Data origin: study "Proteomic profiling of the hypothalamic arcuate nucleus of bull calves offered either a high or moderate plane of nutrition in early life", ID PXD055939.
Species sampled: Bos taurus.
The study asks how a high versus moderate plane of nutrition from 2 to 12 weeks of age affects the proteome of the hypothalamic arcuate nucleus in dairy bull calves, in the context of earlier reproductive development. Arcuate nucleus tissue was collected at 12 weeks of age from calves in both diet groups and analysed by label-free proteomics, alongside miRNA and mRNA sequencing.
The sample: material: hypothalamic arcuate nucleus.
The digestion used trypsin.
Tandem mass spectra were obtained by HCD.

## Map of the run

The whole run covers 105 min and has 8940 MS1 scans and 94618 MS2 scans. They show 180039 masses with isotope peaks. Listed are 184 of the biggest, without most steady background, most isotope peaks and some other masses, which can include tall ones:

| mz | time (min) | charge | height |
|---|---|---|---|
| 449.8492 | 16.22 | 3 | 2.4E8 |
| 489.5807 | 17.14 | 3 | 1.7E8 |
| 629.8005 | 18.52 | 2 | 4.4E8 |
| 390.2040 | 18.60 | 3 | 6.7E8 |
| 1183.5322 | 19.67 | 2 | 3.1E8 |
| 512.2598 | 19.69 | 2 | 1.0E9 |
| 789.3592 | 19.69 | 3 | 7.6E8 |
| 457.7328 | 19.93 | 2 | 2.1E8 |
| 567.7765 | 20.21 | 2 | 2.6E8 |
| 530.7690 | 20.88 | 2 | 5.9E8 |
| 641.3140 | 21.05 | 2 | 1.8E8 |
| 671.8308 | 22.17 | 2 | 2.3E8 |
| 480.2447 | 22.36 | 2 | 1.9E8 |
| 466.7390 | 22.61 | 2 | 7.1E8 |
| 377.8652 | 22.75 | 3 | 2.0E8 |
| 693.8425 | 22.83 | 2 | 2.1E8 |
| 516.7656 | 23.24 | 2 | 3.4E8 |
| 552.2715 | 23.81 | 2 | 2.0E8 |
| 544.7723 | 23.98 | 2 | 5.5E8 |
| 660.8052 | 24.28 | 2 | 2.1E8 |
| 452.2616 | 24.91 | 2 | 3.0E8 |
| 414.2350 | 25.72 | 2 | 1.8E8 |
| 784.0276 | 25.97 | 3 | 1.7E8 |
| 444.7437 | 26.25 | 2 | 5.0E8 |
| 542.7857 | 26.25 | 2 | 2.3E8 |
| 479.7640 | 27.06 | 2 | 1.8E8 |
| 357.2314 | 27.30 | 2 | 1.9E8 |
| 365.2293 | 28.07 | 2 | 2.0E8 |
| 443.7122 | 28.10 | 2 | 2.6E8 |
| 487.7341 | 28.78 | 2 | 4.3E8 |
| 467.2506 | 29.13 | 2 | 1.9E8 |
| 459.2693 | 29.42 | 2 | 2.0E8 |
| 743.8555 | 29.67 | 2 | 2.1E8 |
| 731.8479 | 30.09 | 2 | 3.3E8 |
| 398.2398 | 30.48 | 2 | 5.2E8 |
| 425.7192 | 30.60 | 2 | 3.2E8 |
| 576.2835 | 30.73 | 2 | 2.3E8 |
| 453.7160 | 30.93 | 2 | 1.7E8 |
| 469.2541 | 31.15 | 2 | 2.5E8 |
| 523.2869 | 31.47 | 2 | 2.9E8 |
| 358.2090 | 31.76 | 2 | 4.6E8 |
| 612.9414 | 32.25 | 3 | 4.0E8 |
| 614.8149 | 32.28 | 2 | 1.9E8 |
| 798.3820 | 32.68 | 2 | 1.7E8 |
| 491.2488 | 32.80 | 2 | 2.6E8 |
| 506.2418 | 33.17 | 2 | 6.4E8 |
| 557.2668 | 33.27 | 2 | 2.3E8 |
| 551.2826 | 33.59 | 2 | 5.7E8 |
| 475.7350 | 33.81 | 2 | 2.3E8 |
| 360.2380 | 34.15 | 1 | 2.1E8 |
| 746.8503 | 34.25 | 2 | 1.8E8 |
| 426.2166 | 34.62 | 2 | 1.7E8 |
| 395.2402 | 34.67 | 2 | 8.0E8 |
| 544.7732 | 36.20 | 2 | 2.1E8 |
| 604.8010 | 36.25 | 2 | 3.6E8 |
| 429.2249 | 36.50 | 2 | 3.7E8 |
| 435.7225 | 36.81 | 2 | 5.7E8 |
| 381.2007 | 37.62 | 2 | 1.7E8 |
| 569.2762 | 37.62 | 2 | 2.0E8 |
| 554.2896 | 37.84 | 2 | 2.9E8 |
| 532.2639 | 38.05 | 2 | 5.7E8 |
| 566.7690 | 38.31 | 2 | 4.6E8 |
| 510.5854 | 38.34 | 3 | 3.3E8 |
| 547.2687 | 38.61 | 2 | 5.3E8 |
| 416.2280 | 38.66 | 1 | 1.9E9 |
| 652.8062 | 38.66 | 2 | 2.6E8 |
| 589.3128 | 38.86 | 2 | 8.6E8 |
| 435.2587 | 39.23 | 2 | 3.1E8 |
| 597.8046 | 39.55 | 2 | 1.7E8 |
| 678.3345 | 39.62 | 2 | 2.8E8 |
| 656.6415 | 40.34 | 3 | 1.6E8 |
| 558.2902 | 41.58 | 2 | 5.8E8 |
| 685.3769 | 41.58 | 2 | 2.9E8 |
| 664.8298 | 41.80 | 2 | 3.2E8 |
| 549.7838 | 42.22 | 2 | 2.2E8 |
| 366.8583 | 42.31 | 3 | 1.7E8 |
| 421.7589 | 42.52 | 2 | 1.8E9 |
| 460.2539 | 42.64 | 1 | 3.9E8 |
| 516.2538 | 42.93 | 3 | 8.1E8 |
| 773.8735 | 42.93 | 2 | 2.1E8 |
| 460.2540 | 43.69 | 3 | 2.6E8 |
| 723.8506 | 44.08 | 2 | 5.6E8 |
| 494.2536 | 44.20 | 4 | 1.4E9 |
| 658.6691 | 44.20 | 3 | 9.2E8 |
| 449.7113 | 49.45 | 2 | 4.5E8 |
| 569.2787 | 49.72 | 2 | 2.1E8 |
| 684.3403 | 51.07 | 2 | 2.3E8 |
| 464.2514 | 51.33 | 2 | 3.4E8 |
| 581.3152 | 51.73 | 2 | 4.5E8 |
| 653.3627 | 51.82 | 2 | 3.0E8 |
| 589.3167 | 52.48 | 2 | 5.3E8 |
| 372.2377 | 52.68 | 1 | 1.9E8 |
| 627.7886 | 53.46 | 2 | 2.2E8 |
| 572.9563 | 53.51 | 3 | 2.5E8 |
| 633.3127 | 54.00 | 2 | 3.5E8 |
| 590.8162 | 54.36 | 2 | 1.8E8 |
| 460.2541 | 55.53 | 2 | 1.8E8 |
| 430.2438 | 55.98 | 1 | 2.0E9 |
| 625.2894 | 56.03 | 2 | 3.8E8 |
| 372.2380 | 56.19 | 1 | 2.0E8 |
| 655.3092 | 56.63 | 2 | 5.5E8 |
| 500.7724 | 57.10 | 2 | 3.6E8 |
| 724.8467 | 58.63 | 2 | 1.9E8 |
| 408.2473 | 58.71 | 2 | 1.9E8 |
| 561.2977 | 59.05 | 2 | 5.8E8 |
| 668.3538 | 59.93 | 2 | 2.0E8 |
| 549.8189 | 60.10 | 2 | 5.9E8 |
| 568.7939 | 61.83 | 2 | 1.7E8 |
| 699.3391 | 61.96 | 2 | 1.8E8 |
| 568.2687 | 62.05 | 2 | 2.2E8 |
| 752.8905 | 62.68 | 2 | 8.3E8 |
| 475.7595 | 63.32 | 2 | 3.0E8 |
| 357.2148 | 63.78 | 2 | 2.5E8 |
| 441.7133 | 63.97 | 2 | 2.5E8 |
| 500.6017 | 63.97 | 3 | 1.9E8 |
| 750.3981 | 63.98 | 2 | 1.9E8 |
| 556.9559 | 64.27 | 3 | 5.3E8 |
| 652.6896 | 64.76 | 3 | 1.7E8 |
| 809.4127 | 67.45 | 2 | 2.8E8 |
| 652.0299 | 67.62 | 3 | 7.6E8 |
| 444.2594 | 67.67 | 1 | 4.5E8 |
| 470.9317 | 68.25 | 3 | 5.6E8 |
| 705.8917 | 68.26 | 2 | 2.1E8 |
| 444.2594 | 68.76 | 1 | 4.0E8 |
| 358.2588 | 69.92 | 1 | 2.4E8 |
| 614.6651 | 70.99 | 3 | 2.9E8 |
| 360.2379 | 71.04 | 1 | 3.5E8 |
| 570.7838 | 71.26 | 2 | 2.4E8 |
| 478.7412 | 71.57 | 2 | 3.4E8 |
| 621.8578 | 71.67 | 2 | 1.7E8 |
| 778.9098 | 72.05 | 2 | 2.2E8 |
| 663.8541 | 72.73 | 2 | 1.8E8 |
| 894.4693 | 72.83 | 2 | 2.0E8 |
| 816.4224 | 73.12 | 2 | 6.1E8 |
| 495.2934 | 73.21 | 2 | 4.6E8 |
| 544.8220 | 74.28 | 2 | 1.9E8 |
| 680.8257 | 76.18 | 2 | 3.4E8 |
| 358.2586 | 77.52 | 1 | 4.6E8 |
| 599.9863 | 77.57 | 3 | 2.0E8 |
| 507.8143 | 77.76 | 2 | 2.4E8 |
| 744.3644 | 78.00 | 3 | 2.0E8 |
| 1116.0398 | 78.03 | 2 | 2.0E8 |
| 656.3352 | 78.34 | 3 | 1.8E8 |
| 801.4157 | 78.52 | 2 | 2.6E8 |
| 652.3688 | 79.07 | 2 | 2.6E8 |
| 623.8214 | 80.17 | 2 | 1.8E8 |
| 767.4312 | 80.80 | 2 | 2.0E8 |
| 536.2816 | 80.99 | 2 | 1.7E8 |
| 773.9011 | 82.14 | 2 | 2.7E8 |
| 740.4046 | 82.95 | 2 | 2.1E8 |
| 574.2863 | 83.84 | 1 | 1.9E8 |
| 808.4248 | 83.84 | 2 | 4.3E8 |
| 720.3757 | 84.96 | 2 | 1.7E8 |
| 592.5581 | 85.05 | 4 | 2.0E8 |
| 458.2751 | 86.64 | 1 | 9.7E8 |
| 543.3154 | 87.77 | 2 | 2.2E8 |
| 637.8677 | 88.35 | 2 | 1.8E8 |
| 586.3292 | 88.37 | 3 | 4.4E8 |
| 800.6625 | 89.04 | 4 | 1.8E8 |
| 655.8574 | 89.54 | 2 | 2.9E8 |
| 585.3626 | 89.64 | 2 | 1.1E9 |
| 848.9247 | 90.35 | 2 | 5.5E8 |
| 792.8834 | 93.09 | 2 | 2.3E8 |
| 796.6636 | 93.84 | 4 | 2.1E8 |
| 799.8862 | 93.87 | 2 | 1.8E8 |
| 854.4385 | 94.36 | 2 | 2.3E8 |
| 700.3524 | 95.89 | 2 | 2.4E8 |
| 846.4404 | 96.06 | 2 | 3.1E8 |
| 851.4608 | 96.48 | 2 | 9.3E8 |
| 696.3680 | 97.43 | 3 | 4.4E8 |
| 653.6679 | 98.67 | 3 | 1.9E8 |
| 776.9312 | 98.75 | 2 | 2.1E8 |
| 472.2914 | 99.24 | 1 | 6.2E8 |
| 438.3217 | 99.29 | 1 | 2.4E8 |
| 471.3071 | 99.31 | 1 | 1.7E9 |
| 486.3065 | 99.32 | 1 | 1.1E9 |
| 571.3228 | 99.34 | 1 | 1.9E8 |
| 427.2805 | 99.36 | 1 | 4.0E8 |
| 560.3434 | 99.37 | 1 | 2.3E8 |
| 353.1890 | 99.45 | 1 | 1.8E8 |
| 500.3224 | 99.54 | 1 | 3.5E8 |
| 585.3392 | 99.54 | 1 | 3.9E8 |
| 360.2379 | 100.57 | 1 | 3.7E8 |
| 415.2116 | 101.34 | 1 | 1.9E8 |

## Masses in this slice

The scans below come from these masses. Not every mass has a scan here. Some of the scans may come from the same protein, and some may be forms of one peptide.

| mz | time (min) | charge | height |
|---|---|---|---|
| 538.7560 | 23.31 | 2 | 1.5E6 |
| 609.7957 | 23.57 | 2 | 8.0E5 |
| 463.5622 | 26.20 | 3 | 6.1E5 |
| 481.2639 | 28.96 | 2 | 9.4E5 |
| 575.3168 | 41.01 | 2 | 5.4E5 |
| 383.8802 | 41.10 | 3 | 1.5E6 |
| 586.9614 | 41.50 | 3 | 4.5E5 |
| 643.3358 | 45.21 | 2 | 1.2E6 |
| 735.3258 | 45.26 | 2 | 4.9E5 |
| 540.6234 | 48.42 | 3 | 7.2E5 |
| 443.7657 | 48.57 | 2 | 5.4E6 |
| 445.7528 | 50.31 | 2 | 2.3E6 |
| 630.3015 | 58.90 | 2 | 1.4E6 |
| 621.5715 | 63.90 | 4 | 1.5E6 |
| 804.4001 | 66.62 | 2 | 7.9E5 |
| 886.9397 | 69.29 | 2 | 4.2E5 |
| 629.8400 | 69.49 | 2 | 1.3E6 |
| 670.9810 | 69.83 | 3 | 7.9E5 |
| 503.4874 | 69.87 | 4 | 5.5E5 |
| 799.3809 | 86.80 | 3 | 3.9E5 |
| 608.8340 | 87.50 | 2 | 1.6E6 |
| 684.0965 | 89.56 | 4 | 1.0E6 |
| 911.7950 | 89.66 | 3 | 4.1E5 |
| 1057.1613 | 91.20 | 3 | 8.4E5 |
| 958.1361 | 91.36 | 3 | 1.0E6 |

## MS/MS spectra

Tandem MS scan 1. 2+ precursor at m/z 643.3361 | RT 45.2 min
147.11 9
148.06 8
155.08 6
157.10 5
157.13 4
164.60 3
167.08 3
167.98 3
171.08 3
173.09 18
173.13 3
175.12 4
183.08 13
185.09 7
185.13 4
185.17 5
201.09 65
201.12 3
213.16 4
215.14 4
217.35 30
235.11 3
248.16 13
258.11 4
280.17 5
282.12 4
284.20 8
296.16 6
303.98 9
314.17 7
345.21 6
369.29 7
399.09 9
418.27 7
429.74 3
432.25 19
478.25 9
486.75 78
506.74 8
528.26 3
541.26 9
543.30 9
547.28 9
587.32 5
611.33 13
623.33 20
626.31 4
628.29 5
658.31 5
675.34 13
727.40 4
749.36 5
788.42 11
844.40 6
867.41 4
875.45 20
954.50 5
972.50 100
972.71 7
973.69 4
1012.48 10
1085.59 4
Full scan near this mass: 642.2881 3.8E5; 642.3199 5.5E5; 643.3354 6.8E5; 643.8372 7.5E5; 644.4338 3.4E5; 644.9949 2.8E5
Peak annotations: y1 +K 147.11 | y2 +T 248.16 | y3 +P 345.21 | y4 +S 432.25 | y5 +D 547.28 | y6 +Q 675.34 | y7 +I 788.42 | y8 +S 875.45 | y9 +P 972.50 | y9(2+) 486.75 | y10 +L 1085.59 | y10(2+) 543.30 | b2 +EA 201.09 | b3 +L 314.17 | y6-NH3 658.31 | y9-H2O 954.50 | b2-H2O 183.08 | b3-H2O 296.16 | a2 173.09 | internal PS-CO 157.10 | internal AL-CO 157.13 | internal PS-H2O 167.08 | internal PS 185.09 | internal AL 185.13 | internal PSIQD 541.26 | internal PSIQDS 628.29
Best candidate: EALPSIQDSPTK
Confidence: very strong
Protein: Dolichyl-phosphate beta-glucosyltransferase (ALG5, A0AAA9RXW3)

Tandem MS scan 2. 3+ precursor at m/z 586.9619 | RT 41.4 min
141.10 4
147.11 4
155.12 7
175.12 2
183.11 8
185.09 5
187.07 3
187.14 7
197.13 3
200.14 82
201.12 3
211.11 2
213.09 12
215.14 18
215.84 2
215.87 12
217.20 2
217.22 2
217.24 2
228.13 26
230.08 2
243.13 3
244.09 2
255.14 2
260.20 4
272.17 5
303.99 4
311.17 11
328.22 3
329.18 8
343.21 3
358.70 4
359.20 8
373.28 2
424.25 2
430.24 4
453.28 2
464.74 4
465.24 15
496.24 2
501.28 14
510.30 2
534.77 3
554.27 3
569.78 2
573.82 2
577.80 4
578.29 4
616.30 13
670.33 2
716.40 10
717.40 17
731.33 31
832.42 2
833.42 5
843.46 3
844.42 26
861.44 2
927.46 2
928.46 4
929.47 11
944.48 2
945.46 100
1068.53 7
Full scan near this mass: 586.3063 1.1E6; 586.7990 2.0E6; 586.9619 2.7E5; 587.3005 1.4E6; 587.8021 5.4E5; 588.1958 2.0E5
Peak annotations: y1 +K 147.11 | y2 +L 260.20 | y3 +L 373.28 | y3(2+) 187.14 | y7 833.42 | b4 453.28 | b5 +G 510.30 | b6 +C[Carbamidomethyl] 670.33
Best candidate: KPNIGC[Carbamidomethyl]QQDSEELLK
Confidence: strong
Protein: Ubiquitin-like modifier-activating enzyme 6 (UBA6, F1ME38)

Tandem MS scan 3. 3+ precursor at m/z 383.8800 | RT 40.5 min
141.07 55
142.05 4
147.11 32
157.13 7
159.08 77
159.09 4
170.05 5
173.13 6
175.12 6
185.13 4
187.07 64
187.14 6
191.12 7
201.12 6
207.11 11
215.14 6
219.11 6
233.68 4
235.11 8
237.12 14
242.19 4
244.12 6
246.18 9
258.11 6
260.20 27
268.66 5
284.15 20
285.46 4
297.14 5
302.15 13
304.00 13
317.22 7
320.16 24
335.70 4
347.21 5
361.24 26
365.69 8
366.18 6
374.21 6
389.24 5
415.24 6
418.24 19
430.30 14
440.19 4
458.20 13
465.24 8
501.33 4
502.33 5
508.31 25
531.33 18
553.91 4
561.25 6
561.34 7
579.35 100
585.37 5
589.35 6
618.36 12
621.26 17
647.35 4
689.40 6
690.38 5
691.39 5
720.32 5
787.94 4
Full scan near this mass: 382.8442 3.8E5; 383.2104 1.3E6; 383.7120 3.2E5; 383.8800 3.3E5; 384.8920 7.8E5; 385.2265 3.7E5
Peak annotations: y1 +K 147.11 | y2 +V 246.18 | y3 +A 317.22 | y4 +L 430.30 | b4 458.20 | b5 +Y 621.26 | b6 +V 720.32 | b4-H2O 440.19
Best candidate: ERGDYVLAVK
Confidence: strong
Protein: Filamin B (FLNB, E1BKX7)

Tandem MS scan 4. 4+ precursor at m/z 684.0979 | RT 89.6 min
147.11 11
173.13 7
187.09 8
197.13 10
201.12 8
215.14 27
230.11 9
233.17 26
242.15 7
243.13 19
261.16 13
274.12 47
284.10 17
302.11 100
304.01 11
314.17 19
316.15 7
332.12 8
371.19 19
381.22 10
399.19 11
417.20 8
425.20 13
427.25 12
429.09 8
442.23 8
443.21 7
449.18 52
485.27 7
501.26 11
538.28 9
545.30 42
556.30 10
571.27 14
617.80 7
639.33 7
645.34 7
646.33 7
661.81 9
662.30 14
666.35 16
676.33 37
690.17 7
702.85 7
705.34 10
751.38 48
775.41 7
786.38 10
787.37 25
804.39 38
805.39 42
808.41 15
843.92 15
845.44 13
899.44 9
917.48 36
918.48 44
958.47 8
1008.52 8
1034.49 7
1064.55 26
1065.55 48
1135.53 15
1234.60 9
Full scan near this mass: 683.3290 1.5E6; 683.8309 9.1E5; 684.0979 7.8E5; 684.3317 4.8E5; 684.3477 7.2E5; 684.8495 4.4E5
Peak annotations: y1 +K 147.11 | y3 +PH 381.22 | y8 1034.49 | y9 +T 1135.53 | y10 +V 1234.60 | y10(2+) 617.80 | y12(2+) +GI 702.85 | y13(2+) +P 751.38 | y13(3+) 501.26 | y14(2+) +N 808.41 | y15(2+) +A 843.92 | y17(2+) +TQ 958.47 | y17(3+) 639.33 | b2 +EI 243.13 | b6 705.34 | y16-NH3(2+) 899.44 | b4-H2O 485.27 | a2 215.14 | internal ISD 316.15 | internal SDIT 417.20
Best candidate: EIFISDITQANPGIVTC[Carbamidomethyl]LENHPHK
Confidence: very strong
Protein: Ubiquitin-like modifier-activating enzyme 6 (UBA6, F1ME38)
Likely co-fragmented peptide: DWFIQMPTEAK, 2+, precursor 683.33. Ions: b2 302.11 | b3 449.18 | y5 545.30 | y6 676.33 | y7 804.39 | y8 917.48 | y9 1064.55

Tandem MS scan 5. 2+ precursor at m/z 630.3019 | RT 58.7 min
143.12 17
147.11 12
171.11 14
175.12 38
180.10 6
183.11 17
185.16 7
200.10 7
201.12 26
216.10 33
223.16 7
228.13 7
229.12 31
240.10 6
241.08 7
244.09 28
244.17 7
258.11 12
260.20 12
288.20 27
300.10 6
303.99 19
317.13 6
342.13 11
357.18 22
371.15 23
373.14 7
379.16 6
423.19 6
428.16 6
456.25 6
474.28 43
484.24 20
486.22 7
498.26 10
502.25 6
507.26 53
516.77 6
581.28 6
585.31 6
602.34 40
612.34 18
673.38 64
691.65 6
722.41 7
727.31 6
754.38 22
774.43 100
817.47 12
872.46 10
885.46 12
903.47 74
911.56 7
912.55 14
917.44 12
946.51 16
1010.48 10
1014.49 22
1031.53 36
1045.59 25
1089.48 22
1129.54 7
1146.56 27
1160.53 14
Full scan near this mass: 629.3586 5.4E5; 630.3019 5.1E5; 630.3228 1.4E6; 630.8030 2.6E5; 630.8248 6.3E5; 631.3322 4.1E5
Peak annotations: y1 +K 147.11 | y6 754.38 | y7 +Y 917.44 | y9 +GD 1089.48 | y10 +A 1160.53 | b2 +VA 171.11 | b3 +G 228.13 | a2 143.12
Best candidate: VAGDYPFEAYK
Confidence: strong
Protein: Ubiquitin-like modifier-activating enzyme 6 (UBA6, F1ME38)
Likely co-fragmented peptide: LDQETAQWLR, 2+, precursor 630.32. Ions: y1 175.12 | b2 229.12 | y2 288.20 | b3 357.18 | y3 474.28 | b4 486.22 | y4 602.34 | y5 673.38 | y6 774.43 | y7 903.47 | y8 1031.53 | y9 1146.56

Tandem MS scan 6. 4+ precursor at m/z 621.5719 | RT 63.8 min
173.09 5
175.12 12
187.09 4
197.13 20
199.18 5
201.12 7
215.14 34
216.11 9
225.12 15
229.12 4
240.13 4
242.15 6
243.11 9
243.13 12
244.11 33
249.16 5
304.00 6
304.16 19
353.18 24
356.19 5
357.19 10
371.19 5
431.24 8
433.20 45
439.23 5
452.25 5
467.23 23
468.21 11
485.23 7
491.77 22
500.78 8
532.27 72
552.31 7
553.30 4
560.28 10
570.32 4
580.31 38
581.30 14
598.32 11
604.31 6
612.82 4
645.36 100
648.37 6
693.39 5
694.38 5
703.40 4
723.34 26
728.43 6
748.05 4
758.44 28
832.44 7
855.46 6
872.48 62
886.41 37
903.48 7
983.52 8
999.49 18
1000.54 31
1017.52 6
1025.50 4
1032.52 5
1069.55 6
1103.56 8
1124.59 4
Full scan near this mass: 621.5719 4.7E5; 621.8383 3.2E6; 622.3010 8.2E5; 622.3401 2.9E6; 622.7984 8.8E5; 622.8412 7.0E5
Peak annotations: y6 703.40 | y7 +E 832.44 | y8 +A 903.48 | y8(2+) 452.25 | y9 +E 1032.52 | y10 +A 1103.56 | b2 +EL 243.13 | b2-H2O 225.12 | a2 215.14
Best candidate: ELSAERPLNEQIAEAEADEIKK
Confidence: strong
Protein: Secretogranin-3 (SCG3, A6QLI2)
Likely co-fragmented peptide: GWLYYEAGQR, 2+, precursor 621.80. Ions: y1 175.12 | b2 244.11 | b3 357.19 | y4 431.24 | y5 560.28 | y6 723.34 | y7 886.41 | y8 999.49

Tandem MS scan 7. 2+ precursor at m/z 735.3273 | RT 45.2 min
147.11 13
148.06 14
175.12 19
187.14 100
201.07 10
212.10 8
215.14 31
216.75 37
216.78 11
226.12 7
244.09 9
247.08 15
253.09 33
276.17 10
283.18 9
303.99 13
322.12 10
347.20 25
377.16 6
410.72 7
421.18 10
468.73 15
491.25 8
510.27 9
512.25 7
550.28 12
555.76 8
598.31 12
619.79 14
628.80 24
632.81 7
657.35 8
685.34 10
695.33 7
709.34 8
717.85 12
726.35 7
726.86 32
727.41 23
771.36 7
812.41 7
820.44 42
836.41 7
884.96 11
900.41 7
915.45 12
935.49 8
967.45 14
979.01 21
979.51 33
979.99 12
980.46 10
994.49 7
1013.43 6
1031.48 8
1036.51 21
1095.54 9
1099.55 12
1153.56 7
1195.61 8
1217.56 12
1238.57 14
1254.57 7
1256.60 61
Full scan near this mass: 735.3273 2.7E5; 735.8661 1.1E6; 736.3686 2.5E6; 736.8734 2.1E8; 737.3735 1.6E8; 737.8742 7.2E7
Peak annotations: y1 +K 147.11 | y6 771.36 | y7 +E 900.41 | y10 +SVM 1217.56 | b2 +DH 253.09 | b9 1013.43 | y7-CH4SO 836.41 | y8-CH4SO 967.45 | b3-H2O 322.12 | b4-H2O 421.18
Best candidate: DHSVMESLNYM[Oxidation]K
Confidence: strong
Protein: Delta(3,5)-Delta(2,4)-dienoyl-CoA isomerase, mitochondrial (ECH1, A0A3Q1LZE5)

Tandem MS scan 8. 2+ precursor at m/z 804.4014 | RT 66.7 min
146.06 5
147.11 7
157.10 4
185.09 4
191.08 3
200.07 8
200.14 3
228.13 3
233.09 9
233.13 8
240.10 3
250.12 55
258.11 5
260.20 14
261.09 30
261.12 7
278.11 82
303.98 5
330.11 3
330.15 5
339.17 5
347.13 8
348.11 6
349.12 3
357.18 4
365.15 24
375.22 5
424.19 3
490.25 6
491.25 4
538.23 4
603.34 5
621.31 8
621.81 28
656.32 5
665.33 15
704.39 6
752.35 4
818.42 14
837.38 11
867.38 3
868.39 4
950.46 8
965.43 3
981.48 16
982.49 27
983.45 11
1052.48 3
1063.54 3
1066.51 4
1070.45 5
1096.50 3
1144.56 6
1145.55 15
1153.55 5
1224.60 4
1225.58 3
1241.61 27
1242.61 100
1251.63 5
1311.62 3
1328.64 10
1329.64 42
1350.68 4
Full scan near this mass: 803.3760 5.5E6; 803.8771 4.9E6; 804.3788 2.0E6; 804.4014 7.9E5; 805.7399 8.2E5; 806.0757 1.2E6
Peak annotations: y1 +K 147.11 | y6 665.33 | y8 +GD 837.38 | y9 +I 950.46 | y10 +L 1063.54 | y12 +ST 1251.63 | y13 +V 1350.68 | b2 +EQ 258.11 | b3 +V 357.18 | b2-H2O 240.10 | b3-H2O 339.17 | b10-H2O 982.49
Best candidate: EQVSTLIGDGLTSC[Carbamidomethyl]K
Confidence: strong
Protein: tRNA (guanine(6)-N(2))-methyltransferase THUMP3 (THUMPD3, Q2T9W2)

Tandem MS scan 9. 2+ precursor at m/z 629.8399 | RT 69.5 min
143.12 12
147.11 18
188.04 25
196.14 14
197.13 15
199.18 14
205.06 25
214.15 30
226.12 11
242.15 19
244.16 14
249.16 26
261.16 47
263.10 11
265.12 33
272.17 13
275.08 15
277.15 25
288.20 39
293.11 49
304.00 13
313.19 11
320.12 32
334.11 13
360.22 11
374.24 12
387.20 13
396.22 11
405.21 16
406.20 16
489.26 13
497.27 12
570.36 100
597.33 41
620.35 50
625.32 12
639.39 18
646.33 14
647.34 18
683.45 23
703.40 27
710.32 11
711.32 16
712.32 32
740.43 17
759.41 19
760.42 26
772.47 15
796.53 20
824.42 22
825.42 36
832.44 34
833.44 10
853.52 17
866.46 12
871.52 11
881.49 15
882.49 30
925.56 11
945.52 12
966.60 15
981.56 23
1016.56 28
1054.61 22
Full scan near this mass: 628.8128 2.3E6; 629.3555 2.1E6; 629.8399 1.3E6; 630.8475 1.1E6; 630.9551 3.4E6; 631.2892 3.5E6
Peak annotations: y1 +K 147.11 | y2 +N 261.16 | y3 +V 360.22 | y5 +PL 570.36 | y6 +I 683.45 | y7 +L 796.53 | y8 +E 925.56 | y9 +E 1054.61 | b2 +GM[Oxidation] 205.06 | b3 +E 334.11 | b6-CH4SO 625.32
Best candidate: GM[Oxidation]EELIPLVNK
Confidence: very strong
Protein: Dynamin-2 (DNM2, A6H7I5)

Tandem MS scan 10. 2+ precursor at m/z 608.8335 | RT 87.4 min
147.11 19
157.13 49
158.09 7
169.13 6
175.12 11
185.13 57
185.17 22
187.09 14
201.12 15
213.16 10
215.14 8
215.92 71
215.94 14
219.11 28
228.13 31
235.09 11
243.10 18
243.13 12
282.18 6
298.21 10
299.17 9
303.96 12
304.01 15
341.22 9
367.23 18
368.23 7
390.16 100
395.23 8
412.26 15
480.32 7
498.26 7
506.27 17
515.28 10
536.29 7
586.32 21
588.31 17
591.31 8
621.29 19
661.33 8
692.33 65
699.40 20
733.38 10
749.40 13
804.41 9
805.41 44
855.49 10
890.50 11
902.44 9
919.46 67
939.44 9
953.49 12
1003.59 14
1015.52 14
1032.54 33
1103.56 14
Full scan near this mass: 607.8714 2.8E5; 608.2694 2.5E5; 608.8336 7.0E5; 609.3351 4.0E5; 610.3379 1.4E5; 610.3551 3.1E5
Peak annotations: y1 +K 147.11 | y4 +DML 506.27 | y5 +D 621.29 | y6 +A 692.33 | y7 +I 805.41 | y8 +N 919.46 | y9 +L 1032.54 | y10 +A 1103.56 | b2 +LA 185.13 | b3 +L 298.21 | b4 +N 412.26 | y8-NH3 902.44 | y9-NH3 1015.52 | b4-NH3 395.23 | a2 157.13 | internal LN 228.13 | internal ALN 299.17 | internal LNI 341.22
Best candidate: LALNIADDMLK
Confidence: very strong
Protein: 2-amino-3-ketobutyrate coenzyme A ligase, mitochondrial (GCAT, Q0P5L8)

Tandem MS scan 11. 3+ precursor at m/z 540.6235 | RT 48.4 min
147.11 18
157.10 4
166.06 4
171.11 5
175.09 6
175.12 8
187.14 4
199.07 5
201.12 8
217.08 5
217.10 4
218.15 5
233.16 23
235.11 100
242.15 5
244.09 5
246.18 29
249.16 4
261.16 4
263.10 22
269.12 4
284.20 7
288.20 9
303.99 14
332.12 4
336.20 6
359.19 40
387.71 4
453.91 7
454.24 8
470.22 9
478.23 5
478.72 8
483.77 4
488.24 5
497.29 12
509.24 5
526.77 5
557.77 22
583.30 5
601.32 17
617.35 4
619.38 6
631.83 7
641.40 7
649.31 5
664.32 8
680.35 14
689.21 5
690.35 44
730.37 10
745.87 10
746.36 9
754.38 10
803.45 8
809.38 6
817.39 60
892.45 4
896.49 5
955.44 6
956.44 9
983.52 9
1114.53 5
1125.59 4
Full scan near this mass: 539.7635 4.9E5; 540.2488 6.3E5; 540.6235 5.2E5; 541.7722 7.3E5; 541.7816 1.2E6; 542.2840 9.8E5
Peak annotations: y1 +K 147.11 | y2 +V 246.18 | y10 1125.59 | y11(2+) +H 631.83 | y12(2+) +P 680.35 | y12(3+) 453.91 | b2 +FI 261.16 | a2 233.16 | y12(3+)+i 454.24
Best candidate: FIPHENGIHTIDVK
Confidence: weak
Protein: Filamin B (FLNB, E1BKX7), if the peptide is right

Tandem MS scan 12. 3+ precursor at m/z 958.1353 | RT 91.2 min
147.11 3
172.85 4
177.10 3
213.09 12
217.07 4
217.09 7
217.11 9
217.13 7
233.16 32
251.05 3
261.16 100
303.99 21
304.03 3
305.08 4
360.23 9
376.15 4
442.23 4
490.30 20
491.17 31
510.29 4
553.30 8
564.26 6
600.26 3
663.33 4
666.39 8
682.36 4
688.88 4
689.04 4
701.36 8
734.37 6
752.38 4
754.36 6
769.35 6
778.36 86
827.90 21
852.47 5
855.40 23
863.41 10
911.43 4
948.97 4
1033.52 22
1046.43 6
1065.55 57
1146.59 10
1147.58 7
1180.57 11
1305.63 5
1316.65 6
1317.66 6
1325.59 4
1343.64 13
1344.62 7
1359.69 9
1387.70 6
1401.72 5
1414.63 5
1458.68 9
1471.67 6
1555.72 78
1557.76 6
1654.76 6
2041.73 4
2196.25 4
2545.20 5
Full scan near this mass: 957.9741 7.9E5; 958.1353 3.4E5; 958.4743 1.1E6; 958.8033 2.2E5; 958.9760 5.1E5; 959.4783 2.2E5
Peak annotations: y1 +K 147.11 | y6 564.26 | y7 +V 663.33 | y8 +A 734.37 | y9 +E 863.41 | y11 +GL 1033.52 | y12 +L 1146.59 | y15 +PGT 1401.72 | y15(2+) 701.36 | b6 553.30 | b7 +L 666.39 | b9 +SV 852.47 | b14 1414.63 | b15 +G 1471.67 | b13-H2O 1325.59
Best candidate: VGEPGLLSVDC[Carbamidomethyl]SEAGPGTLGLEAVSDSGAK
Confidence: strong
Protein: Filamin B (FLNB, E1BKX7)

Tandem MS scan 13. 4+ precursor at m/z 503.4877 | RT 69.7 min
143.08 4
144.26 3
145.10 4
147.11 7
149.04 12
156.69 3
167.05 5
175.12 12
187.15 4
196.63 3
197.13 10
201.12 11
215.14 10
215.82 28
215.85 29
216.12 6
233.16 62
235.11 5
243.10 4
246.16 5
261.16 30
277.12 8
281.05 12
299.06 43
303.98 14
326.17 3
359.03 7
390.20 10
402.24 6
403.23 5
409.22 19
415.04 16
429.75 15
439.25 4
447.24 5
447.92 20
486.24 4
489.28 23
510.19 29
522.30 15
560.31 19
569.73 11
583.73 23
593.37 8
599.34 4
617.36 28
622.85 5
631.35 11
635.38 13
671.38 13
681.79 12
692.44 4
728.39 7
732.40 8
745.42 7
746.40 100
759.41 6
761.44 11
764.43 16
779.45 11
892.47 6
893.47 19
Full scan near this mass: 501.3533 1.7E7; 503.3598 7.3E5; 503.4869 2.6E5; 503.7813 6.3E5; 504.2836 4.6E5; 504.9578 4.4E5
Peak annotations: y1 +R 175.12 | y3 +NL 402.24 | y4 +S 489.28 | y5 +A 560.31 | y6 +A 631.35 | y7 +T 732.40 | b9(2+) 510.19 | b10(2+) +F 583.73 | b12-H2O(2+) 681.79
Best candidate: DDDHNGHIDFITAASNLR
Confidence: strong
Protein: Ubiquitin-like modifier-activating enzyme 6 (UBA6, F1ME38)

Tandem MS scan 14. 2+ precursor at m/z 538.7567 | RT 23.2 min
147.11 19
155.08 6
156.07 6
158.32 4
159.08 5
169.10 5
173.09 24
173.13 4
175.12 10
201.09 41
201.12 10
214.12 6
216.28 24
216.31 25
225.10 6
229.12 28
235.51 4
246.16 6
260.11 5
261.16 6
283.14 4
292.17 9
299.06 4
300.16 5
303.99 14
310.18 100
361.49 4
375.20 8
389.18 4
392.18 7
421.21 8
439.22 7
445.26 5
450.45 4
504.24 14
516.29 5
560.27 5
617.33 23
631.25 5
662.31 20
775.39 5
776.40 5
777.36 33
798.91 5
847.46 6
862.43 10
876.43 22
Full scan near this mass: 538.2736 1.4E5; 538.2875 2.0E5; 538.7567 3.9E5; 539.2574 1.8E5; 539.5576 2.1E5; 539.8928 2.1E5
Peak annotations: y1 +K 147.11 | y2 +N 261.16 | y3 +N 375.20 | y4 +E 504.24 | y5 +I 617.33 | y6 +C[Carbamidomethyl] 777.36 | y6(2+) 389.18 | y7 +V 876.43 | b2 +AE 201.09 | b3 +V 300.16 | a2 173.09
Best candidate: AEVC[Carbamidomethyl]IENNK
Confidence: very strong
Protein: Filamin B (FLNB, E1BKX7)

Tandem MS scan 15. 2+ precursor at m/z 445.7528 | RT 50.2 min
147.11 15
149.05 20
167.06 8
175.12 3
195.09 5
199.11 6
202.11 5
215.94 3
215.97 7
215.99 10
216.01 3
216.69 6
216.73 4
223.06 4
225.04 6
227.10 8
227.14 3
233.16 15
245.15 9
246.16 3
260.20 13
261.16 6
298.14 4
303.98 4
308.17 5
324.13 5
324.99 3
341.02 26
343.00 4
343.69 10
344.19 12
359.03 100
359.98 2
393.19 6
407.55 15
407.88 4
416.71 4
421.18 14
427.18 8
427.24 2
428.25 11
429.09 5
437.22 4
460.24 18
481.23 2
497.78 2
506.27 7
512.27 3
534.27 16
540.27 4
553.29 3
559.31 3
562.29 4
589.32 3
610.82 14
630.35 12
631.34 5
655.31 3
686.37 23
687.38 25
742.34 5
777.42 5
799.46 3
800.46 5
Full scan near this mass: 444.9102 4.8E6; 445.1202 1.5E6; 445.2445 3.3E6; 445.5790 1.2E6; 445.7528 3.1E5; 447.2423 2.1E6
Peak annotations: y1 +K 147.11 | y4 +PSE 460.24 | y5 +V 559.31 | y6 +A 630.35 | y7 +F 777.42 | b2 +LF 261.16 | a2 233.16
Best candidate: LFAVPSEK
Confidence: strong
Protein: Secretogranin-3 (SCG3, A6QLI2)
Likely co-fragmented peptide: LPEGHLPEAELK, 3+, precursor 444.91. Ions: y2 260.20 | b5 534.27 | y5 589.32 | y6 686.37 | y7 799.46

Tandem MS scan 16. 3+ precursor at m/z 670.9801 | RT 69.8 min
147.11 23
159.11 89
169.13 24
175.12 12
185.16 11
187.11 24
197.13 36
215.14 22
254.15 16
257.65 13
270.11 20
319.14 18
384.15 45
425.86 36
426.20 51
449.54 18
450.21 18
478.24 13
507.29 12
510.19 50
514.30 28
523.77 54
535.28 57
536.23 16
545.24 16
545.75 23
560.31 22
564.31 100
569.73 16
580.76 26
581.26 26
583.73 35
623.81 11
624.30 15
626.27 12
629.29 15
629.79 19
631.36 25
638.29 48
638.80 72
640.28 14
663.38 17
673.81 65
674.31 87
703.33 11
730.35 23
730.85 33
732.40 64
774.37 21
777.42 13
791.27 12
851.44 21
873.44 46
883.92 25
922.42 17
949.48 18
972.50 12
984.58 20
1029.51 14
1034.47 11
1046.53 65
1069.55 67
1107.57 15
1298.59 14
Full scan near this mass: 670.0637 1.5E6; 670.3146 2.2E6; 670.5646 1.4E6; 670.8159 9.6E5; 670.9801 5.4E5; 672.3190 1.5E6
The same neutral mass as scan 13, in a different charge state and at about the same time. Shared peaks include scan 13's b9(2+), b10(2+), y1, y5, y6 and y7.
Peak annotations: y1 +R 175.12 | y5 560.31 | y6 +A 631.36 | y7 +T 732.40 | y10 +DFI 1107.57 | b7 791.27 | b9(2+) +ID 510.19 | b10(2+) +F 583.73 | b11(2+) +I 640.28
Best candidate: DDDHNGHIDFITAASNLR
Confidence: strong
Protein: Ubiquitin-like modifier-activating enzyme 6 (UBA6, F1ME38)
Likely co-fragmented peptide: ASIPVVAYYETK, 2+, precursor 670.86. Ions: y1 147.11 | y5 703.33 | y6 774.37 | y7 873.44 | y9 1069.55

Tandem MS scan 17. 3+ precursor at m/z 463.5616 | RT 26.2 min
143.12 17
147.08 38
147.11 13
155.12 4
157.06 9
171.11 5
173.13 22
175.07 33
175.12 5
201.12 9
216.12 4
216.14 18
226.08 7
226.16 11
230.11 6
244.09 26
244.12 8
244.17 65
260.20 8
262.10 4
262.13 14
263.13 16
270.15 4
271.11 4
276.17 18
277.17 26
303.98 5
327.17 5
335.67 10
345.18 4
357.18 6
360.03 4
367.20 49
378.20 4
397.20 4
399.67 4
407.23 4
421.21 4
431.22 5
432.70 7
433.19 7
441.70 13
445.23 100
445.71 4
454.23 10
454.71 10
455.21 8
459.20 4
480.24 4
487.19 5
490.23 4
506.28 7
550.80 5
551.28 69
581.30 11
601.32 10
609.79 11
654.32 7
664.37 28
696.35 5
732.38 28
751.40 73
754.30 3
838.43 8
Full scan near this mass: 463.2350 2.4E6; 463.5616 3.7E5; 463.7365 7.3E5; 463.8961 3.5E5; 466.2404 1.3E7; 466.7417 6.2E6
Peak annotations: y1 +R 175.12 | y4 +PHP 506.28 | y6 +PE 732.38 | y10(2+) 609.79 | b2 +AV 171.11 | b8-H2O(2+) 433.19 | a2 143.12
Best candidate: AVDSFHPEPHPR
Confidence: strong
Protein: Dickkopf like acrosomal protein 1 (DKKL1, A0A3Q1MP85)

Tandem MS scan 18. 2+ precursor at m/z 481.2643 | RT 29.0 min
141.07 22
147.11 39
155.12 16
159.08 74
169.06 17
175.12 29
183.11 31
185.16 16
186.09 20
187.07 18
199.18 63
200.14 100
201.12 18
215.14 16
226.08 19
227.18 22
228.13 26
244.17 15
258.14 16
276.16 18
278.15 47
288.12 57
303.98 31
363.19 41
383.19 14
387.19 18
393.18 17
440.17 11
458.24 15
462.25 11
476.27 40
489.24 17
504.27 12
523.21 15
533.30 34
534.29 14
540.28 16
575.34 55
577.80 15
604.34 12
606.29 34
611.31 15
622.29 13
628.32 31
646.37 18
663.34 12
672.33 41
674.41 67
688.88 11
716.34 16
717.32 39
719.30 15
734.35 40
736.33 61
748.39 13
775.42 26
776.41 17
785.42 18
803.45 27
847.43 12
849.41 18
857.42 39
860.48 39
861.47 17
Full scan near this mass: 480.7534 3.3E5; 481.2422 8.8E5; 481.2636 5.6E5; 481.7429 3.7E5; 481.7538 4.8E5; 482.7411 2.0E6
Peak annotations: y1 +K 147.11 | y2 +E 276.16 | y3 +S 363.19 | y4 +I 476.27 | y5 +V 575.34 | y6 +V 674.41 | y7 +E 803.45 | y8 +G 860.48 | b2 +TG 159.08 | b3 +E 288.12 | b4 +V 387.19 | y2-H2O 258.14 | b2-H2O 141.07
Best candidate: TGEVVISEK
Confidence: very strong
Protein: Dickkopf like acrosomal protein 1 (DKKL1, A0A3Q1MP85)

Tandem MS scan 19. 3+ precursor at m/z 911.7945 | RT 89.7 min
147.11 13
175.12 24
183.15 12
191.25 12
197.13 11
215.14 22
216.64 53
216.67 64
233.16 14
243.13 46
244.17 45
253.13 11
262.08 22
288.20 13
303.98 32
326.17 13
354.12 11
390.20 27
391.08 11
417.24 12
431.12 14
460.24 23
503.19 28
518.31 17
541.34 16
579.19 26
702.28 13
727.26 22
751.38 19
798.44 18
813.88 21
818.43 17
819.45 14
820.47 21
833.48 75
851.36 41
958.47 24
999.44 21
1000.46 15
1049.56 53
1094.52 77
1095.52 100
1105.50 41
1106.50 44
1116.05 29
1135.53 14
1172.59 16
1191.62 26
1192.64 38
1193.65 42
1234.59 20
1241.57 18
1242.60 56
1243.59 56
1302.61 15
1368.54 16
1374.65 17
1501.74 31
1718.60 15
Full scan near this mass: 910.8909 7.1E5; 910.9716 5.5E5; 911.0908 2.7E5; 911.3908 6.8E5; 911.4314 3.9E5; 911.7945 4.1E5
The same neutral mass as scan 4, at another charge and at about the same time. Recurring here: that scan's b2, y1, y9, y10, y13(2+) and y17(2+).
Peak annotations: y1 +K 147.11 | y9 1135.53 | y10 +V 1234.59 | y13 +PGI 1501.74 | y13(2+) 751.38 | y17(2+) 958.47 | y20(2+) +SDI 1116.05 | y21(2+) +I 1172.59 | b2 +EI 243.13 | b3 +F 390.20 | b7 818.43 | a2 215.14
Best candidate: EIFISDITQANPGIVTC[Carbamidomethyl]LENHPHK
Confidence: strong
Protein: Ubiquitin-like modifier-activating enzyme 6 (UBA6, F1ME38)

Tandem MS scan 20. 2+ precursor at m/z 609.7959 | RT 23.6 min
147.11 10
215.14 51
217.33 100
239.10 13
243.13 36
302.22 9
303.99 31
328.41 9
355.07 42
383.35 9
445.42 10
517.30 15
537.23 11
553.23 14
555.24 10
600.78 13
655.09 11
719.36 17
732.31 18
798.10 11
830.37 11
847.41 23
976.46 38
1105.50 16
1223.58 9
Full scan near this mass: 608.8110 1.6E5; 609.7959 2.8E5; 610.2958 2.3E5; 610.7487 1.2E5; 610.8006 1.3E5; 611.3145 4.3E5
Peak annotations: y1 +K 147.11 | y4 +QLE 517.30 | y6 +SD 719.36 | y7 +Q 847.41 | y8 +E 976.46 | y9 +E 1105.50 | b2 +LE 243.13 | a2 215.14 | precursor-H2O(2+) 600.78
Best candidate: LEEQSDQLEK
Confidence: very strong
Protein: Huntingtin-interacting protein 1-related protein (HIP1R, A0AAA9TRR7)

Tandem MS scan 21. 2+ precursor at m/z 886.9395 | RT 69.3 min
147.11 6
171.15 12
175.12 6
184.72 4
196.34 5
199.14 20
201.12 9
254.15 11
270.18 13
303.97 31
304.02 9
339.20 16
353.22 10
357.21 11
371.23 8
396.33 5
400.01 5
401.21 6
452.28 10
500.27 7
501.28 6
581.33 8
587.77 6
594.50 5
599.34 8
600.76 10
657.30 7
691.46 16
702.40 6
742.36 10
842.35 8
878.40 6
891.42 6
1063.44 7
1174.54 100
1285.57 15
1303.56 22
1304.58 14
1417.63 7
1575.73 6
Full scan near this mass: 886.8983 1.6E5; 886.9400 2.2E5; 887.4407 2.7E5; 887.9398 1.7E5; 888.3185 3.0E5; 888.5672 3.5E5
Peak annotations: y1 +K 147.11 | y8 891.42 | y11 +PGE 1174.54 | y11(2+) 587.77 | b2 +VV 199.14 | b3 +A 270.18 | b4 +S 357.21 | b6 +IE 599.34 | y12-H2O 1285.57 | b4-H2O 339.20 | b5-H2O 452.28 | b6-H2O 581.33 | a2 171.15 | internal SI 201.12
Best candidate: VVASIEPGEGSLEGDWK
Confidence: strong
Protein: Dickkopf like acrosomal protein 1 (DKKL1, A0A3Q1MP85)

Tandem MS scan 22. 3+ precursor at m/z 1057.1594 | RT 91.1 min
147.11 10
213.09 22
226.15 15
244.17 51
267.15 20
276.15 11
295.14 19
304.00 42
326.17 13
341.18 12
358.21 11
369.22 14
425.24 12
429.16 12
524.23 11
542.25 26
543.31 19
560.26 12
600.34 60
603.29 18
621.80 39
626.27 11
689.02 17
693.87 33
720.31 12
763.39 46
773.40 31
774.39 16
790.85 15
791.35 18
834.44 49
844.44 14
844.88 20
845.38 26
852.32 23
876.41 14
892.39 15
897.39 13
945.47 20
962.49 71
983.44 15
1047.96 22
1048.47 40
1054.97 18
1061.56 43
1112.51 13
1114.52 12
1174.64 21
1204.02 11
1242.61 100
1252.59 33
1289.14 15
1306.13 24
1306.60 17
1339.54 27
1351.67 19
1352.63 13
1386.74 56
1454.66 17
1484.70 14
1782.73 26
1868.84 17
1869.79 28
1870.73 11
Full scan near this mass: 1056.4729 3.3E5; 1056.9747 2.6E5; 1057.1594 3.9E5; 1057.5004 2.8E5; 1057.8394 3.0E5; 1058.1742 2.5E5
Peak annotations: y1 +K 147.11 | y2 +E 276.15 | y5 +PGL 543.31 | y6 +G 600.34 | y7 +Y 763.39 | y8 +A 834.44 | y9 +Q 962.49 | y10 +V 1061.56 | y11 +L 1174.64 | y13 +PD 1386.74 | y13(2+) 693.87 | y21(2+) 1114.52 | y23(2+) +YI 1252.59 | b16 1782.73 | y9-NH3 945.47 | y25-H2O(2+) 1352.63 | internal PDL 326.17 | internal PDLV 425.24
Best candidate: DSPFM[Oxidation]AYIHPASGDYNPDLVQAYGPGLEK as its M+1 isotope
Confidence: moderate
Not ruled out: DSP[Oxidation]FMAYIHPASGDYNPDLVQAYGPGLEK as its M+1 isotope, very weak
These differ only in where the modification sits.
Protein: Filamin B (FLNB, E1BKX7)

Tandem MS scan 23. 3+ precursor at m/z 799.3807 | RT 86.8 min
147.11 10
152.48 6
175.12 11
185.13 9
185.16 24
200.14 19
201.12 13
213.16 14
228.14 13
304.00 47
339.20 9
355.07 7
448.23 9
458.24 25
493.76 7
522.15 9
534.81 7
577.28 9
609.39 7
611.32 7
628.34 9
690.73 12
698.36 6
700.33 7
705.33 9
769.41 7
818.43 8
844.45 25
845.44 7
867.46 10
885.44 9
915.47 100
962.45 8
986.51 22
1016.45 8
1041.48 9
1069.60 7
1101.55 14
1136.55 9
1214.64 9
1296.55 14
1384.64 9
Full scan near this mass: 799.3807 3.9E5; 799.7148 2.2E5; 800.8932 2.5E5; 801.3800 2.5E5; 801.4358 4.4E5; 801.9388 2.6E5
Peak annotations: y1 +R 175.12 | y3 +IC[Carbamidomethyl] 448.23 | y4 +E 577.28 | y5 +Q 705.33 | y6 +L 818.43 | y7 +P 915.47 | y7(2+) 458.24 | y8 +A 986.51 | y8(2+) 493.76 | y10 +DI 1214.64 | b2 +LV 213.16 | b7 628.34 | b13 1296.55 | a2 185.16 | internal IA 185.13 | internal PLQ 339.20
Best candidate: LVATDGAFSM[Oxidation]DGDIAPLQEIC[Carbamidomethyl]R as its M+1 isotope
Confidence: very strong
Protein: 2-amino-3-ketobutyrate coenzyme A ligase, mitochondrial (GCAT, Q0P5L8)

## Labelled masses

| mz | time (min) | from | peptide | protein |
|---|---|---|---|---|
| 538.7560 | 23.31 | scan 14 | AEVC[Carbamidomethyl]IENNK | FLNB |
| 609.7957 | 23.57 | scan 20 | LEEQSDQLEK | HIP1R |
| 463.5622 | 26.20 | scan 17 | AVDSFHPEPHPR | DKKL1 |
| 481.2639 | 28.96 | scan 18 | TGEVVISEK | DKKL1 |
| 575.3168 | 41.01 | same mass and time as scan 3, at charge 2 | ERGDYVLAVK | FLNB |
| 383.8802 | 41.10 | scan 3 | ERGDYVLAVK | FLNB |
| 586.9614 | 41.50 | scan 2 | KPNIGC[Carbamidomethyl]QQDSEELLK | UBA6 |
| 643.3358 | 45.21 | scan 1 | EALPSIQDSPTK | ALG5 |
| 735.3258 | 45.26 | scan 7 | DHSVMESLNYM[Oxidation]K | ECH1 |
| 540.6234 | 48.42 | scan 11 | FIPHENGIHTIDVK (uncertain) | FLNB, if the peptide is right |
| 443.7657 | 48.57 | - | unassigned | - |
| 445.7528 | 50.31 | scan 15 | LFAVPSEK | SCG3 |
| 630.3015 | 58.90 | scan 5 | VAGDYPFEAYK | UBA6 |
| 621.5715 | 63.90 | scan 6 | ELSAERPLNEQIAEAEADEIKK | SCG3 |
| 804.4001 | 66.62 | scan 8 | EQVSTLIGDGLTSC[Carbamidomethyl]K | THUMPD3 |
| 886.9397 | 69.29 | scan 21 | VVASIEPGEGSLEGDWK | DKKL1 |
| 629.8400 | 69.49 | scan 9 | GM[Oxidation]EELIPLVNK | DNM2 |
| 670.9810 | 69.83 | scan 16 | DDDHNGHIDFITAASNLR | UBA6 |
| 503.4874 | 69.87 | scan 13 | DDDHNGHIDFITAASNLR | UBA6 |
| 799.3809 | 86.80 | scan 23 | LVATDGAFSM[Oxidation]DGDIAPLQEIC[Carbamidomethyl]R as its M+1 isotope | GCAT |
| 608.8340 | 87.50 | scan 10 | LALNIADDMLK | GCAT |
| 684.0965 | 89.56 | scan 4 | EIFISDITQANPGIVTC[Carbamidomethyl]LENHPHK | UBA6 |
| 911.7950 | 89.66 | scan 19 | EIFISDITQANPGIVTC[Carbamidomethyl]LENHPHK | UBA6 |
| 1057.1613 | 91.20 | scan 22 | DSPFM[Oxidation]AYIHPASGDYNPDLVQAYGPGLEK as its M+1 isotope (site uncertain) | FLNB |
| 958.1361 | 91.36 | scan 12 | VGEPGLLSVDC[Carbamidomethyl]SEAGPGTLGLEAVSDSGAK | FLNB |

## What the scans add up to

- Scans 2, 4, 5, 13, 16 and 19: 4 peptides of Ubiquitin-like modifier-activating enzyme 6 (UBA6, F1ME38). These scans cover residues 206-229, 333-347, 843-860 and 903-913 of its 1048 residues.
- Scans 3, 12, 14 and 22: 4 peptides of Filamin B (FLNB, E1BKX7). These scans cover residues 629-657, 1148-1186 and 2608-2617 of its 2633 residues. Scan 11 may belong here too.
- Scans 6 and 15: 2 peptides of Secretogranin-3 (SCG3, A6QLI2). These scans cover residues 38-59 and 357-364 of its 471 residues.
- Scans 10 and 23: 2 peptides of 2-amino-3-ketobutyrate coenzyme A ligase, mitochondrial (GCAT, Q0P5L8). These scans cover residues 198-219 and 358-368 of its 419 residues.
- Scans 17, 18 and 21: 3 peptides of Dickkopf like acrosomal protein 1 (DKKL1, A0A3Q1MP85). These scans cover residues 165-190 and 206-217 of its 293 residues.